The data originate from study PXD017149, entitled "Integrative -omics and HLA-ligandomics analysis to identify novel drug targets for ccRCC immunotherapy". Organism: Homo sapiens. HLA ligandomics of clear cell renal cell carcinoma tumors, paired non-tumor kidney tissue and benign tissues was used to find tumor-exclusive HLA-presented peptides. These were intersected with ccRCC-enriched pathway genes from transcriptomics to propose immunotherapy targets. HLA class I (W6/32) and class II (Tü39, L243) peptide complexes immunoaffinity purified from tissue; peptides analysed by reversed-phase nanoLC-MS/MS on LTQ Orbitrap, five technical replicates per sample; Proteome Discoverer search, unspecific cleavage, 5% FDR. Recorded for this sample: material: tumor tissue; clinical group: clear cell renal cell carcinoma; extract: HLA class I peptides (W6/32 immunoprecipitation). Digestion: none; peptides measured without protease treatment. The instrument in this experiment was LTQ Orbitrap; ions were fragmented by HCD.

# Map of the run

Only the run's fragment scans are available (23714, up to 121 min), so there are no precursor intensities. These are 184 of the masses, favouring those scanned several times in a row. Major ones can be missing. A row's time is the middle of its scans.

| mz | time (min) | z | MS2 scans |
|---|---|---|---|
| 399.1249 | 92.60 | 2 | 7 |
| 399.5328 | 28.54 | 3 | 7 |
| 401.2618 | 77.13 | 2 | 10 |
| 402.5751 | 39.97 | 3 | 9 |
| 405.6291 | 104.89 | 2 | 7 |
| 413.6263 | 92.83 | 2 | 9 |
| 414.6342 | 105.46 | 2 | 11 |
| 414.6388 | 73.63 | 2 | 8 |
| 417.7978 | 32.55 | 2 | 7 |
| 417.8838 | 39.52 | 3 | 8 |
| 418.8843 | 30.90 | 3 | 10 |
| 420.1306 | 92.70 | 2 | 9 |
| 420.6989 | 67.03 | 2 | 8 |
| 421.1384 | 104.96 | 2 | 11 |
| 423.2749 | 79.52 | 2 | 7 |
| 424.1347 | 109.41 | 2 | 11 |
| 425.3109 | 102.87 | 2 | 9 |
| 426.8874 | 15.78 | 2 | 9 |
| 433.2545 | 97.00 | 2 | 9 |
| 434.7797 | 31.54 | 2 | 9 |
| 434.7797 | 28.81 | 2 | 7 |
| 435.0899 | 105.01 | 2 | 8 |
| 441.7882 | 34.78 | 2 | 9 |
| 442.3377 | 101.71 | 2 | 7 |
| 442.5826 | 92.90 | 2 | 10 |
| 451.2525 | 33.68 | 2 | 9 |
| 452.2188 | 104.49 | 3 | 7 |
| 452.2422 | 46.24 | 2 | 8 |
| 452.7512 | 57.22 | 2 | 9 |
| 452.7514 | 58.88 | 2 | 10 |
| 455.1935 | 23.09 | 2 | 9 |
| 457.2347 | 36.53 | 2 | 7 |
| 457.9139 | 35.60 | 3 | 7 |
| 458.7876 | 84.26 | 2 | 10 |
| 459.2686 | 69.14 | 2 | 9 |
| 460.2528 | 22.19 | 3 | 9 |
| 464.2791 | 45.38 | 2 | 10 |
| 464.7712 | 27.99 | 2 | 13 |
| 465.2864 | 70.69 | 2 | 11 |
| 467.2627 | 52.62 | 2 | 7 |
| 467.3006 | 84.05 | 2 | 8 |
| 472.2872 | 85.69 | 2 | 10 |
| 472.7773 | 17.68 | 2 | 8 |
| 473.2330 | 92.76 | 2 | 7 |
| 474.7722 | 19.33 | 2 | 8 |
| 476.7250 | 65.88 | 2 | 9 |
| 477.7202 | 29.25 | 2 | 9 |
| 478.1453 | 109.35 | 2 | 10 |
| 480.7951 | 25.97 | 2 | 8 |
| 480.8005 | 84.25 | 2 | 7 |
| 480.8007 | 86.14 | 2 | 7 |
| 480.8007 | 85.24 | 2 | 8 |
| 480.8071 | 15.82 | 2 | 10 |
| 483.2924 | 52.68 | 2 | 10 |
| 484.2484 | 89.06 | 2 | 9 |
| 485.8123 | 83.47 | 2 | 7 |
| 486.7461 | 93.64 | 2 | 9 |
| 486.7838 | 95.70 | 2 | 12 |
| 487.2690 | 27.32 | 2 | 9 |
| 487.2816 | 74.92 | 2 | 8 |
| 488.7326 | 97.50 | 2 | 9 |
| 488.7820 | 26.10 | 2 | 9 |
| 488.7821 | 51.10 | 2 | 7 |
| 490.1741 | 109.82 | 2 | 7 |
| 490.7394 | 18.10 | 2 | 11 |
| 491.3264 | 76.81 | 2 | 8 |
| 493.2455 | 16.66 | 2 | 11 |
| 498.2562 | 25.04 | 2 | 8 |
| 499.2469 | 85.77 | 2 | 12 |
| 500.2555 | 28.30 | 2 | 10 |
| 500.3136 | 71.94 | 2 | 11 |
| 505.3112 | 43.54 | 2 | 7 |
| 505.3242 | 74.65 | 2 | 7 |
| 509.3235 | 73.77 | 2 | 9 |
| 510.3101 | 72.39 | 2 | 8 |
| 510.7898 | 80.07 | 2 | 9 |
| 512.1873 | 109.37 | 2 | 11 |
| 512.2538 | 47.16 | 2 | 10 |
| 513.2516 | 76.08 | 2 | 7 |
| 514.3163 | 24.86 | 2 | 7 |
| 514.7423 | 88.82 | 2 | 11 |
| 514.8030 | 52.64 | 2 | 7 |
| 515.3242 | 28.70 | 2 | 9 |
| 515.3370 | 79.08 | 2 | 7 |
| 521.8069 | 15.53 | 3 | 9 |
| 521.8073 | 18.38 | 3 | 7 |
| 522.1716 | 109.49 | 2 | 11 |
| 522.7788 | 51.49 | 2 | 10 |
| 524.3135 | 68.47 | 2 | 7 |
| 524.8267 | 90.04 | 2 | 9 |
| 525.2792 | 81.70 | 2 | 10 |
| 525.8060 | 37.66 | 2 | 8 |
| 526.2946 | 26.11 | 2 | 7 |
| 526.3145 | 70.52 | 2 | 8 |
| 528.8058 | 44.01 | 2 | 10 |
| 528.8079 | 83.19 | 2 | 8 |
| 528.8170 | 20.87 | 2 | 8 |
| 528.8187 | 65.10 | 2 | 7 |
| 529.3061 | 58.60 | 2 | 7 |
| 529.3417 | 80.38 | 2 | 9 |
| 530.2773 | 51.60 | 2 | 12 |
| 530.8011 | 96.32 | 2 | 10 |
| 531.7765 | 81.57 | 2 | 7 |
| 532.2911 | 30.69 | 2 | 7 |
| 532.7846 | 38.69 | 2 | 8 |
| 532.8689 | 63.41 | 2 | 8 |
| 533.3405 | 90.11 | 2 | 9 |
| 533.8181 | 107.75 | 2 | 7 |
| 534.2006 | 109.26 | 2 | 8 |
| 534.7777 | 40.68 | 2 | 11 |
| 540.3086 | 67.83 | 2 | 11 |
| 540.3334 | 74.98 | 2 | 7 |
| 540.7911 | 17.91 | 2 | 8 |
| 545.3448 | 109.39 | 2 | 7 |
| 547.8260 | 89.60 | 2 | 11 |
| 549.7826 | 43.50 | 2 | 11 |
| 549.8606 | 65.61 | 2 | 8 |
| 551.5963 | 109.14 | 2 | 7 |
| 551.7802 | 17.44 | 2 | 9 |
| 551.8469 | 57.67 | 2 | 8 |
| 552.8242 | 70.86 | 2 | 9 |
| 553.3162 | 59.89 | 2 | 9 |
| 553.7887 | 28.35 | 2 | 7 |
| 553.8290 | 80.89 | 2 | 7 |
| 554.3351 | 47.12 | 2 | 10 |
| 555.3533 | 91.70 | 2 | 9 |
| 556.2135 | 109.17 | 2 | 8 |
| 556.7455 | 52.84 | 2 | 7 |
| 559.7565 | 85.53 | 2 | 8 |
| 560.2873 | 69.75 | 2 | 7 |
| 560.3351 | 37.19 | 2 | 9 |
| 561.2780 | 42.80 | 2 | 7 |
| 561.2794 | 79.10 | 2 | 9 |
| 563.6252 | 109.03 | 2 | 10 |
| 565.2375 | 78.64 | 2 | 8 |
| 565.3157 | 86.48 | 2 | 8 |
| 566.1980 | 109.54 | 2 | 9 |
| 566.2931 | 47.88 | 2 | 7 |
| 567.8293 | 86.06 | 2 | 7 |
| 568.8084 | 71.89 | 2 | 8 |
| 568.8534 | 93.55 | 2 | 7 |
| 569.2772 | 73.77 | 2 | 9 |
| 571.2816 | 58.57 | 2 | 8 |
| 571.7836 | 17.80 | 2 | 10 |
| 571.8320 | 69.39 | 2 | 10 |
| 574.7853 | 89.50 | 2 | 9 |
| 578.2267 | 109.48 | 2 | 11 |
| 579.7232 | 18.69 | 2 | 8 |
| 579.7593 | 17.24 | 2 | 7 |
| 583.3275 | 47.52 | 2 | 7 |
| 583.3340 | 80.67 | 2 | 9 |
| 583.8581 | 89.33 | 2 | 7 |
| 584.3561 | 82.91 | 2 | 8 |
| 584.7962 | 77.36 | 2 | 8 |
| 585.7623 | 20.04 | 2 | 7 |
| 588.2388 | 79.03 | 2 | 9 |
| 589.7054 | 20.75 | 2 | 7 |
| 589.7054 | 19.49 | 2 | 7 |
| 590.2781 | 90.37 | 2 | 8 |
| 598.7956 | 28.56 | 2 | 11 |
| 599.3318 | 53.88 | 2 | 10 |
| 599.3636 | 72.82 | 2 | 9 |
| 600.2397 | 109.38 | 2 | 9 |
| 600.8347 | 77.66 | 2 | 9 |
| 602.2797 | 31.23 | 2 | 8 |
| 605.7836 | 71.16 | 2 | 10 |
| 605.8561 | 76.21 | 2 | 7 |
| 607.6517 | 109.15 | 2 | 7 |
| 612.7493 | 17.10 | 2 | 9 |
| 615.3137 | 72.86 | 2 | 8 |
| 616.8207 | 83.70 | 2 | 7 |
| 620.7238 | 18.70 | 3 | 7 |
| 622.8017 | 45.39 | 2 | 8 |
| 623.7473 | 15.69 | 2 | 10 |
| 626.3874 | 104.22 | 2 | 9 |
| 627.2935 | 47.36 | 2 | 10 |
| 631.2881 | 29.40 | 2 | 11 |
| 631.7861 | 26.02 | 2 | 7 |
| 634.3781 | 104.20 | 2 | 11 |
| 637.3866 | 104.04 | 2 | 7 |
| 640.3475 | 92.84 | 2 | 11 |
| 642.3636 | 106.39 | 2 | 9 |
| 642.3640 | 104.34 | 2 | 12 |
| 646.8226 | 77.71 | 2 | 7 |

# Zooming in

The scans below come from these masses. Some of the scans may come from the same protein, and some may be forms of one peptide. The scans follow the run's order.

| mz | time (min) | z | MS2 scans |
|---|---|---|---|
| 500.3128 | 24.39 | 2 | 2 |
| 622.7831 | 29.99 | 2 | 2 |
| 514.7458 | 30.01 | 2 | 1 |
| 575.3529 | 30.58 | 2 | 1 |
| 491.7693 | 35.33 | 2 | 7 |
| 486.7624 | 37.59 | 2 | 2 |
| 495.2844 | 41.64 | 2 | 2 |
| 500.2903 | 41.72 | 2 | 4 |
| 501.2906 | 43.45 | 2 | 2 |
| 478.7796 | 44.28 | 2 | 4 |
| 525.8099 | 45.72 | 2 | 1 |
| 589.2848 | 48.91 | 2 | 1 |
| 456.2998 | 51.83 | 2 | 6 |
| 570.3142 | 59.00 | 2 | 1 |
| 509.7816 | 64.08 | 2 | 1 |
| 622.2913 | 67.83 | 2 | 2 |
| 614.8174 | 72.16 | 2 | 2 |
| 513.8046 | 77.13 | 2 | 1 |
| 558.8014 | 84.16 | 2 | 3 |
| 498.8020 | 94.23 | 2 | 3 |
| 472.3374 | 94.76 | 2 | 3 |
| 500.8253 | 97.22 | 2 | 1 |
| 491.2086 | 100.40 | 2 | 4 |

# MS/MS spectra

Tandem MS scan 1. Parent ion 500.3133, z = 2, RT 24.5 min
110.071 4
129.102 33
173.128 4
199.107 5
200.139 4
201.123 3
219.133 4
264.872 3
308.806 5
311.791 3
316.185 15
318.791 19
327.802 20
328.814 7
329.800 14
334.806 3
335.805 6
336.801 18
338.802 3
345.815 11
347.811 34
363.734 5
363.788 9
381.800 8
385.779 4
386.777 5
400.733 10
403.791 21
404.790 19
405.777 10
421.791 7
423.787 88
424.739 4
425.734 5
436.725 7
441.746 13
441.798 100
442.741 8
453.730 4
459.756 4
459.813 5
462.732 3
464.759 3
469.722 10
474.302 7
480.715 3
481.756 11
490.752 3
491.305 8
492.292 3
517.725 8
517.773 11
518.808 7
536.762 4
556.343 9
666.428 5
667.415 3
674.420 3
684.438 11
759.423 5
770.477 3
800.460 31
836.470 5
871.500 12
Peak annotations: 219.133 (y2 +TV), 316.185 (y3 +P), 770.477 (y7), 684.438 (b6), 201.123 (y2-18), 666.428 (b6-18), 667.415 (b6-17), 491.305 (precursor-18^2+)
Peptide candidates:
1) KTINKVPTV (90%)
Protein: Ski-like protein (SKIL, P12757)

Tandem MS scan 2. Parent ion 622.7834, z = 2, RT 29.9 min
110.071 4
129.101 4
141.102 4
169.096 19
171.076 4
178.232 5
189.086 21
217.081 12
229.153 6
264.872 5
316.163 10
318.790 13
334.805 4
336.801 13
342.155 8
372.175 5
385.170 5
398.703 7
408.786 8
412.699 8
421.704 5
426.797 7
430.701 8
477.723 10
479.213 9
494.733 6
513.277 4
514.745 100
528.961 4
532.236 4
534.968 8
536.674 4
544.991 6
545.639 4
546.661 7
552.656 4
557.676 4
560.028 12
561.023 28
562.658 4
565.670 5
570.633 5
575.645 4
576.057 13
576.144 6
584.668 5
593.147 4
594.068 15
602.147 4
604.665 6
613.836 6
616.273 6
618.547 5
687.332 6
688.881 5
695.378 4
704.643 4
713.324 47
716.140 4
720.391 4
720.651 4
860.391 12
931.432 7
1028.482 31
Peak annotations: 342.155 (y2 +HW), 479.213 (y3 +H), 616.273 (y4 +H), 713.324 (y5 +P), 860.391 (y6 +F), 430.701 (y6^2+), 931.432 (y7 +A), 1028.482 (y8 +P), 514.745 (y8^2+), 217.081 (b2 +SE), 385.170 (b4 +PA), 532.236 (b5 +F), 189.086 (a2), 141.102 (internal-PA-28), 169.096 (internal-PA), 316.163 (internal-PAF), 372.175 (internal-PHH), 687.332 (internal-PAFPHH), 110.071 (Imm-H)
Peptide candidates:
1) SEPAFPHHHW (99%)
Protein: HMG box-containing protein 1 (HBP1, O60381)

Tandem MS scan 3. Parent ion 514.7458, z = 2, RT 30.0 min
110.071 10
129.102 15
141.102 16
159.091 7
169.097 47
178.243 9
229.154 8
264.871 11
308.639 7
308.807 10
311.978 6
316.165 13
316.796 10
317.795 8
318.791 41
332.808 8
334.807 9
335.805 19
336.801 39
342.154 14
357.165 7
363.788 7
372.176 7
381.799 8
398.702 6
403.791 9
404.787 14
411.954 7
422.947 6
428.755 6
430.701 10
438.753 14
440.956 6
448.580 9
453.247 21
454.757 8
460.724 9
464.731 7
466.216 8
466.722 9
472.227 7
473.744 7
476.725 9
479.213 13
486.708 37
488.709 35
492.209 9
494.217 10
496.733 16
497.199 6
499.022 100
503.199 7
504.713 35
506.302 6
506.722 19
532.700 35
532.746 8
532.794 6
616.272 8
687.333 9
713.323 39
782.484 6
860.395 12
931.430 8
Against scan 2, this peptide measures about 216.08 Da lighter. The peaks in common include that scan's y2, y3, y4, y5, y6, y6^2+ and y7. Moved by the same mass: scan 2's b4 to 169.097 (b2 here), b5 to 316.165 (b3 here).
Peak annotations: 342.154 (y2 +HW), 479.213 (y3 +H), 616.272 (y4 +H), 308.639 (y4^2+), 713.323 (y5 +P), 357.165 (y5^2+), 860.395 (y6 +F), 430.701 (y6^2+), 931.430 (y7 +A), 466.216 (y7^2+), 169.097 (b2 +PA), 316.165 (b3 +F), 687.333 (b6 +PHH), 141.102 (a2), 372.176 (internal-PHH), 110.071 (Imm-H), 159.091 (Imm-W)
Peptide candidates:
1) PAFPHHHW (99%)
Protein: HMG box-containing protein 1 (HBP1, O60381)

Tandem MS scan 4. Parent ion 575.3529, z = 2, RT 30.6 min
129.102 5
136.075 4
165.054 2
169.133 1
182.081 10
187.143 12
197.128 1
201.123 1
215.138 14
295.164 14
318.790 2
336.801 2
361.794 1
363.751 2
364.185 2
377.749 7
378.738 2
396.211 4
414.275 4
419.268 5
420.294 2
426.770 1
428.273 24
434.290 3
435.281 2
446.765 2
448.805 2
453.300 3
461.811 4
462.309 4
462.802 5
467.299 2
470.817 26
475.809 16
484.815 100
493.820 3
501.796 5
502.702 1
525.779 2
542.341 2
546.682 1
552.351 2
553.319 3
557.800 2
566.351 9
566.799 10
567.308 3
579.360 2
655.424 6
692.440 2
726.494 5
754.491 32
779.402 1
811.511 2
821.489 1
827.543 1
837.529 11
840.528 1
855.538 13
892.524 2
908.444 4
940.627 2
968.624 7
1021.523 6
Peak annotations: 182.081 (y1 +Y), 295.164 (y2 +L), 396.211 (y3 +T), 542.341 (b4), 655.424 (b5 +L), 754.491 (b6 +V), 377.749 (b6^2+), 855.538 (b7 +T), 428.273 (b7^2+), 968.624 (b8 +L), 484.815 (b8^2+), 837.529 (b7-18), 419.268 (b7-18^2+), 475.809 (b8-18^2+), 726.494 (a6), 827.543 (a7), 940.627 (a8), 566.351 (precursor-18^2+), 187.143 (internal-TL-28), 197.128 (internal-TL-18), 201.123 (internal-VT), 215.138 (internal-TL), 136.075 (Imm-Y)
Peptide candidates:
1) KRKELVTLY (99%)
Protein: Pleckstrin homology domain-containing family O member 2 (PLEKHO2, Q8TD55)
Another precursor seems to contribute: EEAEIIRKY/2 at m/z 575.81, with 579.360 (y4), 692.440 (y5), 821.489 (y6), 892.524 (y7)

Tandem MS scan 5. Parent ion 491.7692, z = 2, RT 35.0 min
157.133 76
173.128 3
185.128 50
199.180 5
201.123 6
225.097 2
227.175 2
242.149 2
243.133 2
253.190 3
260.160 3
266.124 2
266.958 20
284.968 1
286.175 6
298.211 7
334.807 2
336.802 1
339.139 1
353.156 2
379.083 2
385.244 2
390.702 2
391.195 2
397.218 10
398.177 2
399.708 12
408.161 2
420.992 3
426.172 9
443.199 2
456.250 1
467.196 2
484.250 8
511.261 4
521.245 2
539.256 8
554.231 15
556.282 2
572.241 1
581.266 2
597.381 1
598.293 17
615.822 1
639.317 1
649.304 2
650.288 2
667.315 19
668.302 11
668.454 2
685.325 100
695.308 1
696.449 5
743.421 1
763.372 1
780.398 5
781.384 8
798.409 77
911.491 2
Peak annotations: 260.160 (y2 +QL), 397.218 (y3 +H), 484.250 (y4 +S), 598.293 (y5 +N), 685.325 (y6 +S), 798.409 (y7 +I), 399.708 (y7^2+), 911.491 (y8 +L), 456.250 (y8^2+), 185.128 (b2 +AL), 298.211 (b3 +I), 385.244 (b4 +S), 242.149 (y2-18), 243.133 (y2-17), 581.266 (y5-17), 667.315 (y6-18), 668.302 (y6-17), 780.398 (y7-18), 781.384 (y7-17), 390.702 (y7-18^2+), 391.195 (y7-17^2+), 157.133 (a2), 173.128 (internal-IS-28), 199.180 (internal-LI-28), 201.123 (internal-IS), 225.097 (internal-SH), 227.175 (internal-LI), 266.124 (internal-HQ), 339.139 (internal-NSH), 353.156 (internal-SHQ), 426.172 (internal-SNSH), 467.196 (internal-NSHQ)
Peptide candidates:
1) ALISNSHQL (99%)
Protein: Transcription factor Maf (MAF, O75444)

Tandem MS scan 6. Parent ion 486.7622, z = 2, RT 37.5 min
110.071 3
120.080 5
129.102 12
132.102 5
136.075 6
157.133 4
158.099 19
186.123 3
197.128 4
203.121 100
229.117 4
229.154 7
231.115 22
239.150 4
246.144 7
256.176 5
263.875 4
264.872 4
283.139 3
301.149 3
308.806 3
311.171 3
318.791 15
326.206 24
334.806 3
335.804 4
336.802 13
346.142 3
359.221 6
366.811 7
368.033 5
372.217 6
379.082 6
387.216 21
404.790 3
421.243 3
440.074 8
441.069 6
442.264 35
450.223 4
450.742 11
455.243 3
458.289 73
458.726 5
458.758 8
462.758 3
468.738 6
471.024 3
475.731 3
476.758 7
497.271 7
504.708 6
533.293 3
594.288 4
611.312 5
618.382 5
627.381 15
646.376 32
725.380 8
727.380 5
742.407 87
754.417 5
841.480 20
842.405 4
Peak annotations: 132.102 (y1 +L), 246.144 (y2 +N), 442.264 (y4 +PV), 627.381 (y6 +GK), 742.407 (y7 +D), 841.480 (y8 +V), 421.243 (y8^2+), 231.115 (b2 +MV), 346.142 (b3 +D), 727.380 (b7), 229.117 (y2-17), 725.380 (y7-17), 203.121 (a2), 186.123 (internal-GK), 197.128 (internal-PV), 301.149 (internal-DGK), 311.171 (internal-PVN)
Peptide candidates:
1) MVDGKPVNL (99%)
Protein: Ras-related C3 botulinum toxin substrate 1 (RAC1, P63000) (or a close relative)

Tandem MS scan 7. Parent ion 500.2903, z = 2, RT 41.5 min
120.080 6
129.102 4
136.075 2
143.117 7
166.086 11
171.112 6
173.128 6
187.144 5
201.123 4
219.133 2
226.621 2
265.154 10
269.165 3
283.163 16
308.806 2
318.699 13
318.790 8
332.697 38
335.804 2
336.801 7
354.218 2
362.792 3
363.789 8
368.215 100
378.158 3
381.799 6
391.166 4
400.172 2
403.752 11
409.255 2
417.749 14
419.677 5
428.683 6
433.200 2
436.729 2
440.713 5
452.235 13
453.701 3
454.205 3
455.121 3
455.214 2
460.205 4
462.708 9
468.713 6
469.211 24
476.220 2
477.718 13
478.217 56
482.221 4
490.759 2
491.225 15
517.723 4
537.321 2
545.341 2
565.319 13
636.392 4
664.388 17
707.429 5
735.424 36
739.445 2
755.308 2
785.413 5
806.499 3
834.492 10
Peak annotations: 166.086 (y1 +F), 265.154 (y2 +V), 452.235 (b4), 226.621 (b4^2+), 565.319 (b5 +L), 283.163 (b5^2+), 664.388 (b6 +V), 332.697 (b6^2+), 735.424 (b7 +A), 368.215 (b7^2+), 834.492 (b8 +V), 417.749 (b8^2+), 537.321 (a5), 636.392 (a6), 707.429 (a7), 806.499 (a8), 143.117 (internal-VA-28), 171.112 (internal-VA), 120.080 (Imm-F)
Peptide candidates:
1) SRAHLVAVF (99%)
Protein: Annexin A11 (ANXA11, P50995)

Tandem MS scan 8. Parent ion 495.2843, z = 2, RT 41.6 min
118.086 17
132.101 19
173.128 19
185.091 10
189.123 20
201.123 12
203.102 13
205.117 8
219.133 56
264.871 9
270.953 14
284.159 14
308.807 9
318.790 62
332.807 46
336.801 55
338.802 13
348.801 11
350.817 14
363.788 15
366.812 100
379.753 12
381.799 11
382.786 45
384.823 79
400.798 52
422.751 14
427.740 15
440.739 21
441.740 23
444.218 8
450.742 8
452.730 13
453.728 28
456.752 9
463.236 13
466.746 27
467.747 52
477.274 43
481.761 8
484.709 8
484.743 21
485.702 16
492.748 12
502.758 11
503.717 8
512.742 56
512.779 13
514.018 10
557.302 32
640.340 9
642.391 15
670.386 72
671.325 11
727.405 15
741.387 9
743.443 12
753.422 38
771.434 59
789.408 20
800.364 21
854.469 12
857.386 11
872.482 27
Peak annotations: 118.086 (y1 +V), 219.133 (y2 +T), 444.218 (b4), 557.302 (b5 +L), 670.386 (b6 +L), 771.434 (b7 +T), 872.482 (b8 +T), 201.123 (y2-18), 753.422 (b7-18), 854.469 (b8-18), 427.740 (b8-18^2+), 642.391 (a6), 743.443 (a7)
Peptide candidates:
1) ARSELLTTV (99%)
Protein: General transcription factor 3C polypeptide 1 (GTF3C1, Q12789)

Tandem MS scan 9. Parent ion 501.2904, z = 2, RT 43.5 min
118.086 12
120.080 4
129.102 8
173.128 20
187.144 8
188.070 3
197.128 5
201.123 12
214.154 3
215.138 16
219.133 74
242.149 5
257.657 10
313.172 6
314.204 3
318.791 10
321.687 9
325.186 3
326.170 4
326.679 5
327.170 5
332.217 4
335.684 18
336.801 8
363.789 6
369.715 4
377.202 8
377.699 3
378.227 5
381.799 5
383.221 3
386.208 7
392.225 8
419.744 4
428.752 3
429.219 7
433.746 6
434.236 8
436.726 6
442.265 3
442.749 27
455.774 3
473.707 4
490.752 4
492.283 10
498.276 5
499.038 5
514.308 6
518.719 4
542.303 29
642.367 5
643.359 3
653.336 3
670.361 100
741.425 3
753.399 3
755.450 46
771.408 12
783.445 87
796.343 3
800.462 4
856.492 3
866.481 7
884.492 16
Peak annotations: 118.086 (y1 +V), 219.133 (y2 +T), 332.217 (y3 +I), 429.219 (b4), 542.303 (b5 +I), 670.361 (b6 +Q), 335.684 (b6^2+), 783.445 (b7 +I), 392.225 (b7^2+), 884.492 (b8 +T), 442.749 (b8^2+), 201.123 (y2-18), 314.204 (y3-18), 442.265 (y4-18), 653.336 (b6-17), 326.679 (b6-18^2+), 327.170 (b6-17^2+), 383.221 (b7-18^2+), 866.481 (b8-18), 433.746 (b8-18^2+), 434.236 (b8-17^2+), 514.308 (a5), 642.367 (a6), 755.450 (a7), 856.492 (a8), 492.283 (precursor-18^2+), 187.144 (internal-TI-28), 197.128 (internal-TI-18), 214.154 (internal-IQ-28), 215.138 (internal-TI), 242.149 (internal-IQ)
Peptide candidates:
1) GRNTIQITV (98%)
Protein: Zinc finger MIZ domain-containing protein 2 (ZMIZ2, Q8NF64) (or a close relative)

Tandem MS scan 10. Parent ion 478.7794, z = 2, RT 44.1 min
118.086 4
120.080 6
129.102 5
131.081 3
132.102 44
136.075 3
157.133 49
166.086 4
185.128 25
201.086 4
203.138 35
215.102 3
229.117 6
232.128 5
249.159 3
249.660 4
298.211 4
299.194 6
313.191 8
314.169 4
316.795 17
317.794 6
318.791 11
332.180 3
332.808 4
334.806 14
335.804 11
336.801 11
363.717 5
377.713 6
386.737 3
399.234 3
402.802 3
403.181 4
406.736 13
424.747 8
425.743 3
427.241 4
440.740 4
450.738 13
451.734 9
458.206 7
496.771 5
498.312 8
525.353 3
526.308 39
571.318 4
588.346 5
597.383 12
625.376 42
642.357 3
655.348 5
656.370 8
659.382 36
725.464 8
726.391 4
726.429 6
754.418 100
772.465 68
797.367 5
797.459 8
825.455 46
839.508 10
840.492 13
Peak annotations: 132.102 (y1 +L), 203.138 (y2 +A), 332.180 (y3 +E), 427.241 (b4), 526.308 (b5 +V), 625.376 (b6 +V), 313.191 (b6^2+), 754.418 (b7 +E), 377.713 (b7^2+), 825.455 (b8 +A), 185.128 (y2-18), 314.169 (y3-18), 498.312 (a5), 597.383 (a6), 797.459 (a8), 201.086 (internal-EA), 229.117 (internal-VE)
Peptide candidates:
1) GRVNVVEAL (90%)
Protein: LIX1-like protein (LIX1L, Q8IVB5)

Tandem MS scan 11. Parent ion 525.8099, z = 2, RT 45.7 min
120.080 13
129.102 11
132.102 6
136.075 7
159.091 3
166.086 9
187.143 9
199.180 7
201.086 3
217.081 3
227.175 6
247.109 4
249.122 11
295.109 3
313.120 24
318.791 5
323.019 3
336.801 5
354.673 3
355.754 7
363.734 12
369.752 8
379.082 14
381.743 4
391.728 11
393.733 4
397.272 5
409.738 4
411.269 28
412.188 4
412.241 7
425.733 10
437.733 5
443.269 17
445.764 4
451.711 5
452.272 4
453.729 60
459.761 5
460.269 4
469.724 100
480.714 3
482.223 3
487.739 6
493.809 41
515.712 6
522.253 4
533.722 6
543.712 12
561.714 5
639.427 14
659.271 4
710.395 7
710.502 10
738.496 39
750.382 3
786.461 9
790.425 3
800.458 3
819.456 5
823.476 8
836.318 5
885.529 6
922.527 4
Peak annotations: 166.086 (y1 +F), 313.120 (y2 +M(+15.99)), 412.188 (y3 +V), 639.427 (b6), 738.496 (b7 +V), 369.752 (b7^2+), 885.529 (b8 +M(+15.99)), 443.269 (b8^2+), 249.122 (y2-64), 295.109 (y2-18), 710.502 (a7), 493.809 (precursor-64^2+), 120.080 (Imm-F)
Peptide candidates:
1) KRLGALVM(+15.99)F (99%)
Protein: Short-chain dehydrogenase/reductase 3 (DHRS3, O75911)

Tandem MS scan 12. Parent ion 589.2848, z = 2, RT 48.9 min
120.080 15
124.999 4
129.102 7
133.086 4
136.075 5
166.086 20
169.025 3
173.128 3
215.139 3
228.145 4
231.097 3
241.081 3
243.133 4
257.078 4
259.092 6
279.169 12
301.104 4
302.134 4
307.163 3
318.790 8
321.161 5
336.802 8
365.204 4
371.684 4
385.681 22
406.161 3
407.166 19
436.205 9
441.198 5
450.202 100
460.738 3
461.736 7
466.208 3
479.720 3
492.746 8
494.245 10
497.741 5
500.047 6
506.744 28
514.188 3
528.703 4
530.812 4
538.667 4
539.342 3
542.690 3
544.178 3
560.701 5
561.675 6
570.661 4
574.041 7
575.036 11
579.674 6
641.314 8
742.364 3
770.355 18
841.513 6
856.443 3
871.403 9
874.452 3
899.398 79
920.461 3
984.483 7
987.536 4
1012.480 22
Peak annotations: 166.086 (y1 +F), 279.169 (y2 +L), 228.145 (b2 +AR), 365.204 (b3 +H), 494.245 (b4 +E), 641.314 (b5 +F), 321.161 (b5^2+), 770.355 (b6 +E), 385.681 (b6^2+), 899.398 (b7 +E), 450.202 (b7^2+), 1012.480 (b8 +L), 506.744 (b8^2+), 441.198 (b7-18^2+), 497.741 (b8-18^2+), 742.364 (a6), 871.403 (a7), 984.483 (a8), 215.139 (internal-EL-28), 231.097 (internal-EE-28), 241.081 (internal-EE-18), 243.133 (internal-EL), 259.092 (internal-EE), 406.161 (internal-EFE), 120.080 (Imm-F)
Peptide candidates:
1) ARHEFEELF (99%)
Protein: Ubiquitin-like modifier-activating enzyme 7 (UBA7, P41226)

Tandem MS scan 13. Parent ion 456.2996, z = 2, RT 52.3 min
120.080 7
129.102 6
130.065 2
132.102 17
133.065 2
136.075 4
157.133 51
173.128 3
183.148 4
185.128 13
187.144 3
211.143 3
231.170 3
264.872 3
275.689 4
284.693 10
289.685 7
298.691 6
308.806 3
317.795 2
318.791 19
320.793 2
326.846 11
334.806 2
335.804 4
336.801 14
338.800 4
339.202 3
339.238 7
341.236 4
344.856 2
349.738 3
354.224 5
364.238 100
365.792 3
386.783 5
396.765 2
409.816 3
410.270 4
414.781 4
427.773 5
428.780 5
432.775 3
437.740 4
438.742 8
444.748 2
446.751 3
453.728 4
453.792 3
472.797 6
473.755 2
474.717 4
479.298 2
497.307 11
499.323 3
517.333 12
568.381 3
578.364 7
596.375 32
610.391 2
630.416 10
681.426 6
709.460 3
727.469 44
Peak annotations: 132.102 (y1 +L), 339.238 (b3 +KLP), 497.307 (b5 +SA), 596.375 (b6 +V), 298.691 (b6^2+), 709.460 (b7 +I), 479.298 (b5-18), 578.364 (b6-18), 289.685 (b6-18^2+), 568.381 (a6)
Peptide candidates:
1) KLPSAVIAL (90%)
Protein: IQ calmodulin-binding motif-containing protein 1 (IQCB1, Q15051)
Another precursor seems to contribute: AIPLKASVL/2 at m/z 456.30, with 185.128 (b2), 231.170 (y2), 517.333 (y5), 630.416 (y6), 681.426 (b7), 727.469 (y7)

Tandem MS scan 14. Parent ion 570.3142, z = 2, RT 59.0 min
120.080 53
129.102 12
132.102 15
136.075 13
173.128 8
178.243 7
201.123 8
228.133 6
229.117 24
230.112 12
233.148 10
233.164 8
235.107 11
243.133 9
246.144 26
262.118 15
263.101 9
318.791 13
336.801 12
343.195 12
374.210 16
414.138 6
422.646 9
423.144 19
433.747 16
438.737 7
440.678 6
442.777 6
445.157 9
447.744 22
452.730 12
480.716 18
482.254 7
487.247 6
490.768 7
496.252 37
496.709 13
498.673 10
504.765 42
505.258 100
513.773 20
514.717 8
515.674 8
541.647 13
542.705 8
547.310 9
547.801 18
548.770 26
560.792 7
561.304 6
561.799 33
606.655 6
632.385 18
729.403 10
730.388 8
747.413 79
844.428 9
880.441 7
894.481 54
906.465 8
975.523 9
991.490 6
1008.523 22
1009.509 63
Peak annotations: 132.102 (y1 +L), 246.144 (y2 +N), 632.385 (b5), 747.413 (b6 +D), 374.210 (b6^2+), 894.481 (b7 +F), 447.744 (b7^2+), 1008.523 (b8 +N), 504.765 (b8^2+), 228.133 (y2-18), 229.117 (y2-17), 729.403 (b6-18), 730.388 (b6-17), 438.737 (b7-18^2+), 991.490 (b8-17), 496.252 (b8-17^2+), 561.304 (precursor-18^2+), 561.799 (precursor-17^2+), 173.128 (internal-SL-28), 201.123 (internal-SL), 235.107 (internal-FS), 262.118 (internal-FN), 263.101 (internal-DF), 120.080 (Imm-F)
Peptide candidates:
1) KRFSLDFNL (99%)
Protein: Transcriptional repressor protein YY1 (YY1, P25490) (or a close relative)

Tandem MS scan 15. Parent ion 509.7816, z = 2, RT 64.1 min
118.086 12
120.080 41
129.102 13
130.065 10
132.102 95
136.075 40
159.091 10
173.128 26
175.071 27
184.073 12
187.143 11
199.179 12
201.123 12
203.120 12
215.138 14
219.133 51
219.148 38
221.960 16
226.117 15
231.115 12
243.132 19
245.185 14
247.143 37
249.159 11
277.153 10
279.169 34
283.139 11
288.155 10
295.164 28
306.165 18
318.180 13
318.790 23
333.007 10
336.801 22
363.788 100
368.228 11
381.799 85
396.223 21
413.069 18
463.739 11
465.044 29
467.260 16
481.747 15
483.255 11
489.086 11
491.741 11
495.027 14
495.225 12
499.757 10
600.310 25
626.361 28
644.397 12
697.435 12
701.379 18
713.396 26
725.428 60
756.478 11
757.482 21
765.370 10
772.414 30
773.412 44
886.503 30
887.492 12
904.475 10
Peak annotations: 132.102 (y1 +I), 219.133 (y2 +S), 306.165 (y3 +S), 701.379 (y7), 772.414 (y8 +A), 247.143 (b2 +FV), 318.180 (b3 +A), 600.310 (b6 +PQG), 713.396 (b7 +I), 201.123 (y2-18), 288.155 (y3-18), 219.148 (a2), 283.139 (internal-PQG), 396.223 (internal-VAPQ), 483.255 (internal-PQGIS), 120.080 (Imm-F)
Peptide candidates:
1) FVAPQGISSI (99%)
Protein: Renalase (RNLS, Q5VYX0)

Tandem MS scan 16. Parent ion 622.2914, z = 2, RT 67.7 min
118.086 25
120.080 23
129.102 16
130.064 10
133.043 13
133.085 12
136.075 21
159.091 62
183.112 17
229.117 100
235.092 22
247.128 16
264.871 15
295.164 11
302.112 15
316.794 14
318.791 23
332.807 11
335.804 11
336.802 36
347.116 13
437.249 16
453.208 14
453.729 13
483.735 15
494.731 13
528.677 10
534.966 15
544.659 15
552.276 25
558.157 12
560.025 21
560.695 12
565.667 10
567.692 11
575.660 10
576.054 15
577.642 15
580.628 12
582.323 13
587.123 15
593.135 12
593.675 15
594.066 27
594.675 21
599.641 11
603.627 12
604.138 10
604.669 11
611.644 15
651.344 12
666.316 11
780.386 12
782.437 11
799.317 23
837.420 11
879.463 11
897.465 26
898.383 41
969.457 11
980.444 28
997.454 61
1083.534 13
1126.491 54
Peak annotations: 118.086 (y1 +V), 247.128 (y2 +E), 582.323 (y5 +HVV), 782.437 (y7 +SI), 897.465 (y8 +D), 1083.534 (y9 +W), 347.116 (b3 +GCW), 799.317 (b7), 898.383 (b8 +V), 997.454 (b9 +V), 1126.491 (b10 +E), 229.117 (y2-18), 133.043 (a2), 969.457 (a9), 437.249 (internal-SIHV), 453.208 (internal-DSIH), 159.091 (Imm-W)
Peptide candidates:
1) GCWDSIHVVEV (99%)
Protein: F-actin-capping protein subunit beta (CAPZB, P47756)

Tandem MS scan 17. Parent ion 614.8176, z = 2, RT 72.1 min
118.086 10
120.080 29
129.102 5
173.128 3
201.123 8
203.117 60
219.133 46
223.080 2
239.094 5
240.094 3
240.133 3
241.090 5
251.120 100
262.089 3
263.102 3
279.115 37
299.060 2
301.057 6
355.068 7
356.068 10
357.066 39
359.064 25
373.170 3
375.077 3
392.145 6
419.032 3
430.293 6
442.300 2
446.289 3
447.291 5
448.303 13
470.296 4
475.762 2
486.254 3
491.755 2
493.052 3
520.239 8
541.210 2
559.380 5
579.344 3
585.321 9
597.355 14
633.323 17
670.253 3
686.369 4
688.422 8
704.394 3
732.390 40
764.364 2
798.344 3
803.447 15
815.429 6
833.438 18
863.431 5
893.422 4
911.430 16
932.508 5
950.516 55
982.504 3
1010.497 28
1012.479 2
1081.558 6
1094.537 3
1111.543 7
Peak annotations: 118.086 (y1 +V), 219.133 (y2 +T), 559.380 (y5 +KLV), 688.422 (y6 +E), 803.447 (y7 +D), 950.516 (y8 +F), 475.762 (y8^2+), 1081.558 (y9 +M), 279.115 (b2 +FM), 541.210 (b4 +FD), 670.253 (b5 +E), 798.344 (b6 +K), 911.430 (b7 +L), 1010.497 (b8 +V), 1111.543 (b9 +T), 201.123 (y2-18), 932.508 (y8-18), 893.422 (b7-18), 251.120 (a2), 982.504 (a8), 263.102 (internal-FD), 373.170 (internal-DEK), 392.145 (internal-FDE), 442.300 (internal-KLVT), 470.296 (internal-EKLV), 486.254 (internal-DEKL), 520.239 (internal-FDEK), 120.080 (Imm-F)
Peptide candidates:
1) FMFDEKLVTV (99%)
Protein: Serine/threonine-protein phosphatase 6 catalytic subunit (PPP6C, O00743)

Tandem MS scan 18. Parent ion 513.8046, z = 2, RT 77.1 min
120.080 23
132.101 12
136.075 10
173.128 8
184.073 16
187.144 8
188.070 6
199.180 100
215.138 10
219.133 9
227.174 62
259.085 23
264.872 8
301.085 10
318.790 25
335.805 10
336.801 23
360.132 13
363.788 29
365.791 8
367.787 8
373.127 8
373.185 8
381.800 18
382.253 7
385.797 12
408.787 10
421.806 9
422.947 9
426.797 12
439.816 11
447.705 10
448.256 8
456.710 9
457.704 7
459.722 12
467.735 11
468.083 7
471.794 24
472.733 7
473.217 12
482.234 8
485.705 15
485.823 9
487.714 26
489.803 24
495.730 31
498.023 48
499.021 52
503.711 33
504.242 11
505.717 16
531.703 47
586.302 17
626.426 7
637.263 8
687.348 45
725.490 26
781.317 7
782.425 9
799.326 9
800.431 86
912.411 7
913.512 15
Peak annotations: 259.085 (y2 +HC), 360.132 (y3 +T), 473.217 (y4 +L), 586.302 (y5 +L), 687.348 (y6 +T), 800.431 (y7 +L), 913.512 (y8 +L), 227.174 (b2 +LL), 782.425 (y7-18), 448.256 (y8-18^2+), 199.180 (a2)
Peptide candidates:
1) LLLTLLTHC (99%)
Protein: Immunoglobulin lambda variable 1-44 (IGLV1-44, P01699) (or a close relative)

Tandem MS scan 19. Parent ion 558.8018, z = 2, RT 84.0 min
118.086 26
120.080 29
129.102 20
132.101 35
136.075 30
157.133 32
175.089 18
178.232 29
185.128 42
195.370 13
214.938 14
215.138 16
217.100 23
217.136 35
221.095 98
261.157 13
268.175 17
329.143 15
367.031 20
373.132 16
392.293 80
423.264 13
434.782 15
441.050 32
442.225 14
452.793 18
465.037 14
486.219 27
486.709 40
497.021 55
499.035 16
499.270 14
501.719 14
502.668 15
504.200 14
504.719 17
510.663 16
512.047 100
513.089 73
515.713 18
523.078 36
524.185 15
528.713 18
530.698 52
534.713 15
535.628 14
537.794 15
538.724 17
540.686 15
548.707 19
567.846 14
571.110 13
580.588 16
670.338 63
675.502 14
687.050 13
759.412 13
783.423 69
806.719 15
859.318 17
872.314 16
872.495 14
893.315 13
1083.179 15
Peak annotations: 118.086 (y1 +V), 221.095 (y2 +C), 185.128 (b2 +AL), 670.338 (b6), 783.423 (b7 +I), 157.133 (a2)
Peptide candidates:
1) ALIDEQILCV (99%)
Protein: Serine/threonine-protein phosphatase 6 catalytic subunit (PPP6C, O00743)

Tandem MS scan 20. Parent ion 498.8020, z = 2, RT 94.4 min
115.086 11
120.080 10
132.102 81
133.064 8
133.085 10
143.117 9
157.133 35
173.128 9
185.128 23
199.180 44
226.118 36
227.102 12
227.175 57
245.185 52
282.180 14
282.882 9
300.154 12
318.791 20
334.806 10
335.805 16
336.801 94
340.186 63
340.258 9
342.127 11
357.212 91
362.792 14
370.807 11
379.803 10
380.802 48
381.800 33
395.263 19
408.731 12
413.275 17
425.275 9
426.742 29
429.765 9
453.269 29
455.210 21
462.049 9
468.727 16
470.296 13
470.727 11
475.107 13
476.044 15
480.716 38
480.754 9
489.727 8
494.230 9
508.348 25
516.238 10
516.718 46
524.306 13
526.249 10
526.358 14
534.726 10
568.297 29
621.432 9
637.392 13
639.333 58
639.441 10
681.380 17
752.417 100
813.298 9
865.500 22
Peak annotations: 132.102 (y1 +I), 245.185 (y2 +L), 639.441 (y6), 455.210 (b4), 568.297 (b5 +L), 639.333 (b6 +A), 752.417 (b7 +I), 865.500 (b8 +L), 227.175 (y2-18), 340.258 (y3-18), 282.180 (internal-PLA), 342.127 (internal-EDP), 395.263 (internal-PLAI), 508.348 (internal-PLAIL)
Peptide candidates:
1) IEDPLAILI (95%)
Protein: Krev interaction trapped protein 1 (KRIT1, O00522)

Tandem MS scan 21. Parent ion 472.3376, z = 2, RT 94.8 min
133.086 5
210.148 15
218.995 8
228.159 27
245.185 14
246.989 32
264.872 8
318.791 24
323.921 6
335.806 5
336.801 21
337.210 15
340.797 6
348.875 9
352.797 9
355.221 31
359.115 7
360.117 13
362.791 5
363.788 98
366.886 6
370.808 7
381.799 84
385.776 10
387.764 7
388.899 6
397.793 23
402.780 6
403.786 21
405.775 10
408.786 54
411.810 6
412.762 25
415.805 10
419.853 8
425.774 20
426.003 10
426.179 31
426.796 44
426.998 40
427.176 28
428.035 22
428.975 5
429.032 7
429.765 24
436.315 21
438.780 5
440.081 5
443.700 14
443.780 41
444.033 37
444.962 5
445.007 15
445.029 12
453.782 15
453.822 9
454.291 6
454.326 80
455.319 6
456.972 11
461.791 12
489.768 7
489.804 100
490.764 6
Peak annotations: none made
Peptide candidates: unknown

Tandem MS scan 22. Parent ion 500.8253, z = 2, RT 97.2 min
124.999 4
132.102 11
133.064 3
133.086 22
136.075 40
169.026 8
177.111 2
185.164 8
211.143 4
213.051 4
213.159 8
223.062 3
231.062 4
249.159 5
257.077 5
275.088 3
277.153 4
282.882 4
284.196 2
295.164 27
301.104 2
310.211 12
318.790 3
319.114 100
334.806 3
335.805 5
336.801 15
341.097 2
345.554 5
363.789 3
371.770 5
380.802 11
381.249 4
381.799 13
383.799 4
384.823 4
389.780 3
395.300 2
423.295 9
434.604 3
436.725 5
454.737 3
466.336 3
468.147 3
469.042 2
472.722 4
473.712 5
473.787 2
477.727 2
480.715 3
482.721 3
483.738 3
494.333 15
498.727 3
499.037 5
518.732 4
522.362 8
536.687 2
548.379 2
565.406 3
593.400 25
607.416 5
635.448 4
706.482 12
Peak annotations: 132.102 (y1 +L), 295.164 (y2 +Y), 213.159 (b2 +VL), 284.196 (b3 +A), 381.249 (b4 +P), 494.333 (b5 +L), 593.400 (b6 +V), 706.482 (b7 +I), 277.153 (y2-18), 185.164 (a2), 466.336 (a5), 565.406 (a6), 310.211 (internal-PLV), 423.295 (internal-PLVI), 136.075 (Imm-Y)
Peptide candidates:
1) VLAPLVIYL (99%)
Protein: Frizzled-8 (FZD8, Q9H461)

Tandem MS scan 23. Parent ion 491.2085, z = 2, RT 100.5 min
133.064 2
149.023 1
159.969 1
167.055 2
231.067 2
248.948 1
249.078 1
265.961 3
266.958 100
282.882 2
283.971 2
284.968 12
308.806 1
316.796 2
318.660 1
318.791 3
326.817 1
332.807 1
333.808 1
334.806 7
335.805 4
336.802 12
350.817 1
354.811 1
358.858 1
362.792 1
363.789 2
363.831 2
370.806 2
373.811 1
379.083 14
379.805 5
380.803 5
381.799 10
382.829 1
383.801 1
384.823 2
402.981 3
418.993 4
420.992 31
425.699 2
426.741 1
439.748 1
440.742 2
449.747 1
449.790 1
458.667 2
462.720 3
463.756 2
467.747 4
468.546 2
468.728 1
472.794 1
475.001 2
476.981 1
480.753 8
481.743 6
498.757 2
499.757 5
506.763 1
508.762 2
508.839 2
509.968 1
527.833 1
Peak annotations: none made
Peptide candidates: unidentified

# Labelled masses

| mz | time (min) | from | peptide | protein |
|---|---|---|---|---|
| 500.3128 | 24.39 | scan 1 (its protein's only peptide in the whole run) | KTINKVPTV | SKIL (rests on one peptide) |
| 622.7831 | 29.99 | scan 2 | SEPAFPHHHW | HBP1 |
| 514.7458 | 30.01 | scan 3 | PAFPHHHW | HBP1 |
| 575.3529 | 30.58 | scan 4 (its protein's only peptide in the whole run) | KRKELVTLY | PLEKHO2 (rests on one peptide) |
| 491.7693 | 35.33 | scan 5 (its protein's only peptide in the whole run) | ALISNSHQL | MAF (rests on one peptide) |
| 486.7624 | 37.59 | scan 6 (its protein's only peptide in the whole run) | MVDGKPVNL | RAC1 (or a close relative) (rests on one peptide) |
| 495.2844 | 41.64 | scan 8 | ARSELLTTV | GTF3C1 |
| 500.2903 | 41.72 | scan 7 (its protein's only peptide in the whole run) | SRAHLVAVF | ANXA11 (rests on one peptide) |
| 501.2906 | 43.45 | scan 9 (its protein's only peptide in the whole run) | GRNTIQITV | ZMIZ2 (or a close relative) (rests on one peptide) |
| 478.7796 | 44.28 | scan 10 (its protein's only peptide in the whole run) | GRVNVVEAL | LIX1L (rests on one peptide) |
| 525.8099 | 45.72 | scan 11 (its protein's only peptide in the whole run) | KRLGALVM(+15.99)F | DHRS3 (rests on one peptide) |
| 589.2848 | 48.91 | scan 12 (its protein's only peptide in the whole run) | ARHEFEELF | UBA7 (rests on one peptide) |
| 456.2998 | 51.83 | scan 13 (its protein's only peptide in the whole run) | KLPSAVIAL | IQCB1 (rests on one peptide) |
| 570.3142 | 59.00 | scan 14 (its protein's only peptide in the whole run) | KRFSLDFNL | YY1 (or a close relative) (rests on one peptide) |
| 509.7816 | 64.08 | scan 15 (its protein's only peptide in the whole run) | FVAPQGISSI | RNLS (rests on one peptide) |
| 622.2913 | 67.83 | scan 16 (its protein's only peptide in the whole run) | GCWDSIHVVEV | CAPZB (rests on one peptide) |
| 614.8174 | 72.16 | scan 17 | FMFDEKLVTV | PPP6C |
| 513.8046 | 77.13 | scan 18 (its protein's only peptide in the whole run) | LLLTLLTHC | IGLV1-44 (or a close relative) (rests on one peptide) |
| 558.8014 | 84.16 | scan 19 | ALIDEQILCV | PPP6C |
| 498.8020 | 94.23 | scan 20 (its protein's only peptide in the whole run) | IEDPLAILI | KRIT1 (rests on one peptide) |
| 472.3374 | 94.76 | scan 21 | unassigned | - |
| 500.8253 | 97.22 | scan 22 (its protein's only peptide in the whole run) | VLAPLVIYL | FZD8 (rests on one peptide) |
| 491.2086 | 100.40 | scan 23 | unassigned | - |

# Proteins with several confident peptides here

- Scans 2 and 3: 2 peptides of HMG box-containing protein 1 (HBP1, O60381). These scans cover residues 161-170 of its 514 residues.
- Scans 17 and 19: 2 peptides of Serine/threonine-protein phosphatase 6 catalytic subunit (PPP6C, O00743). These scans cover residues 153-162 and 246-255 of its 305 residues.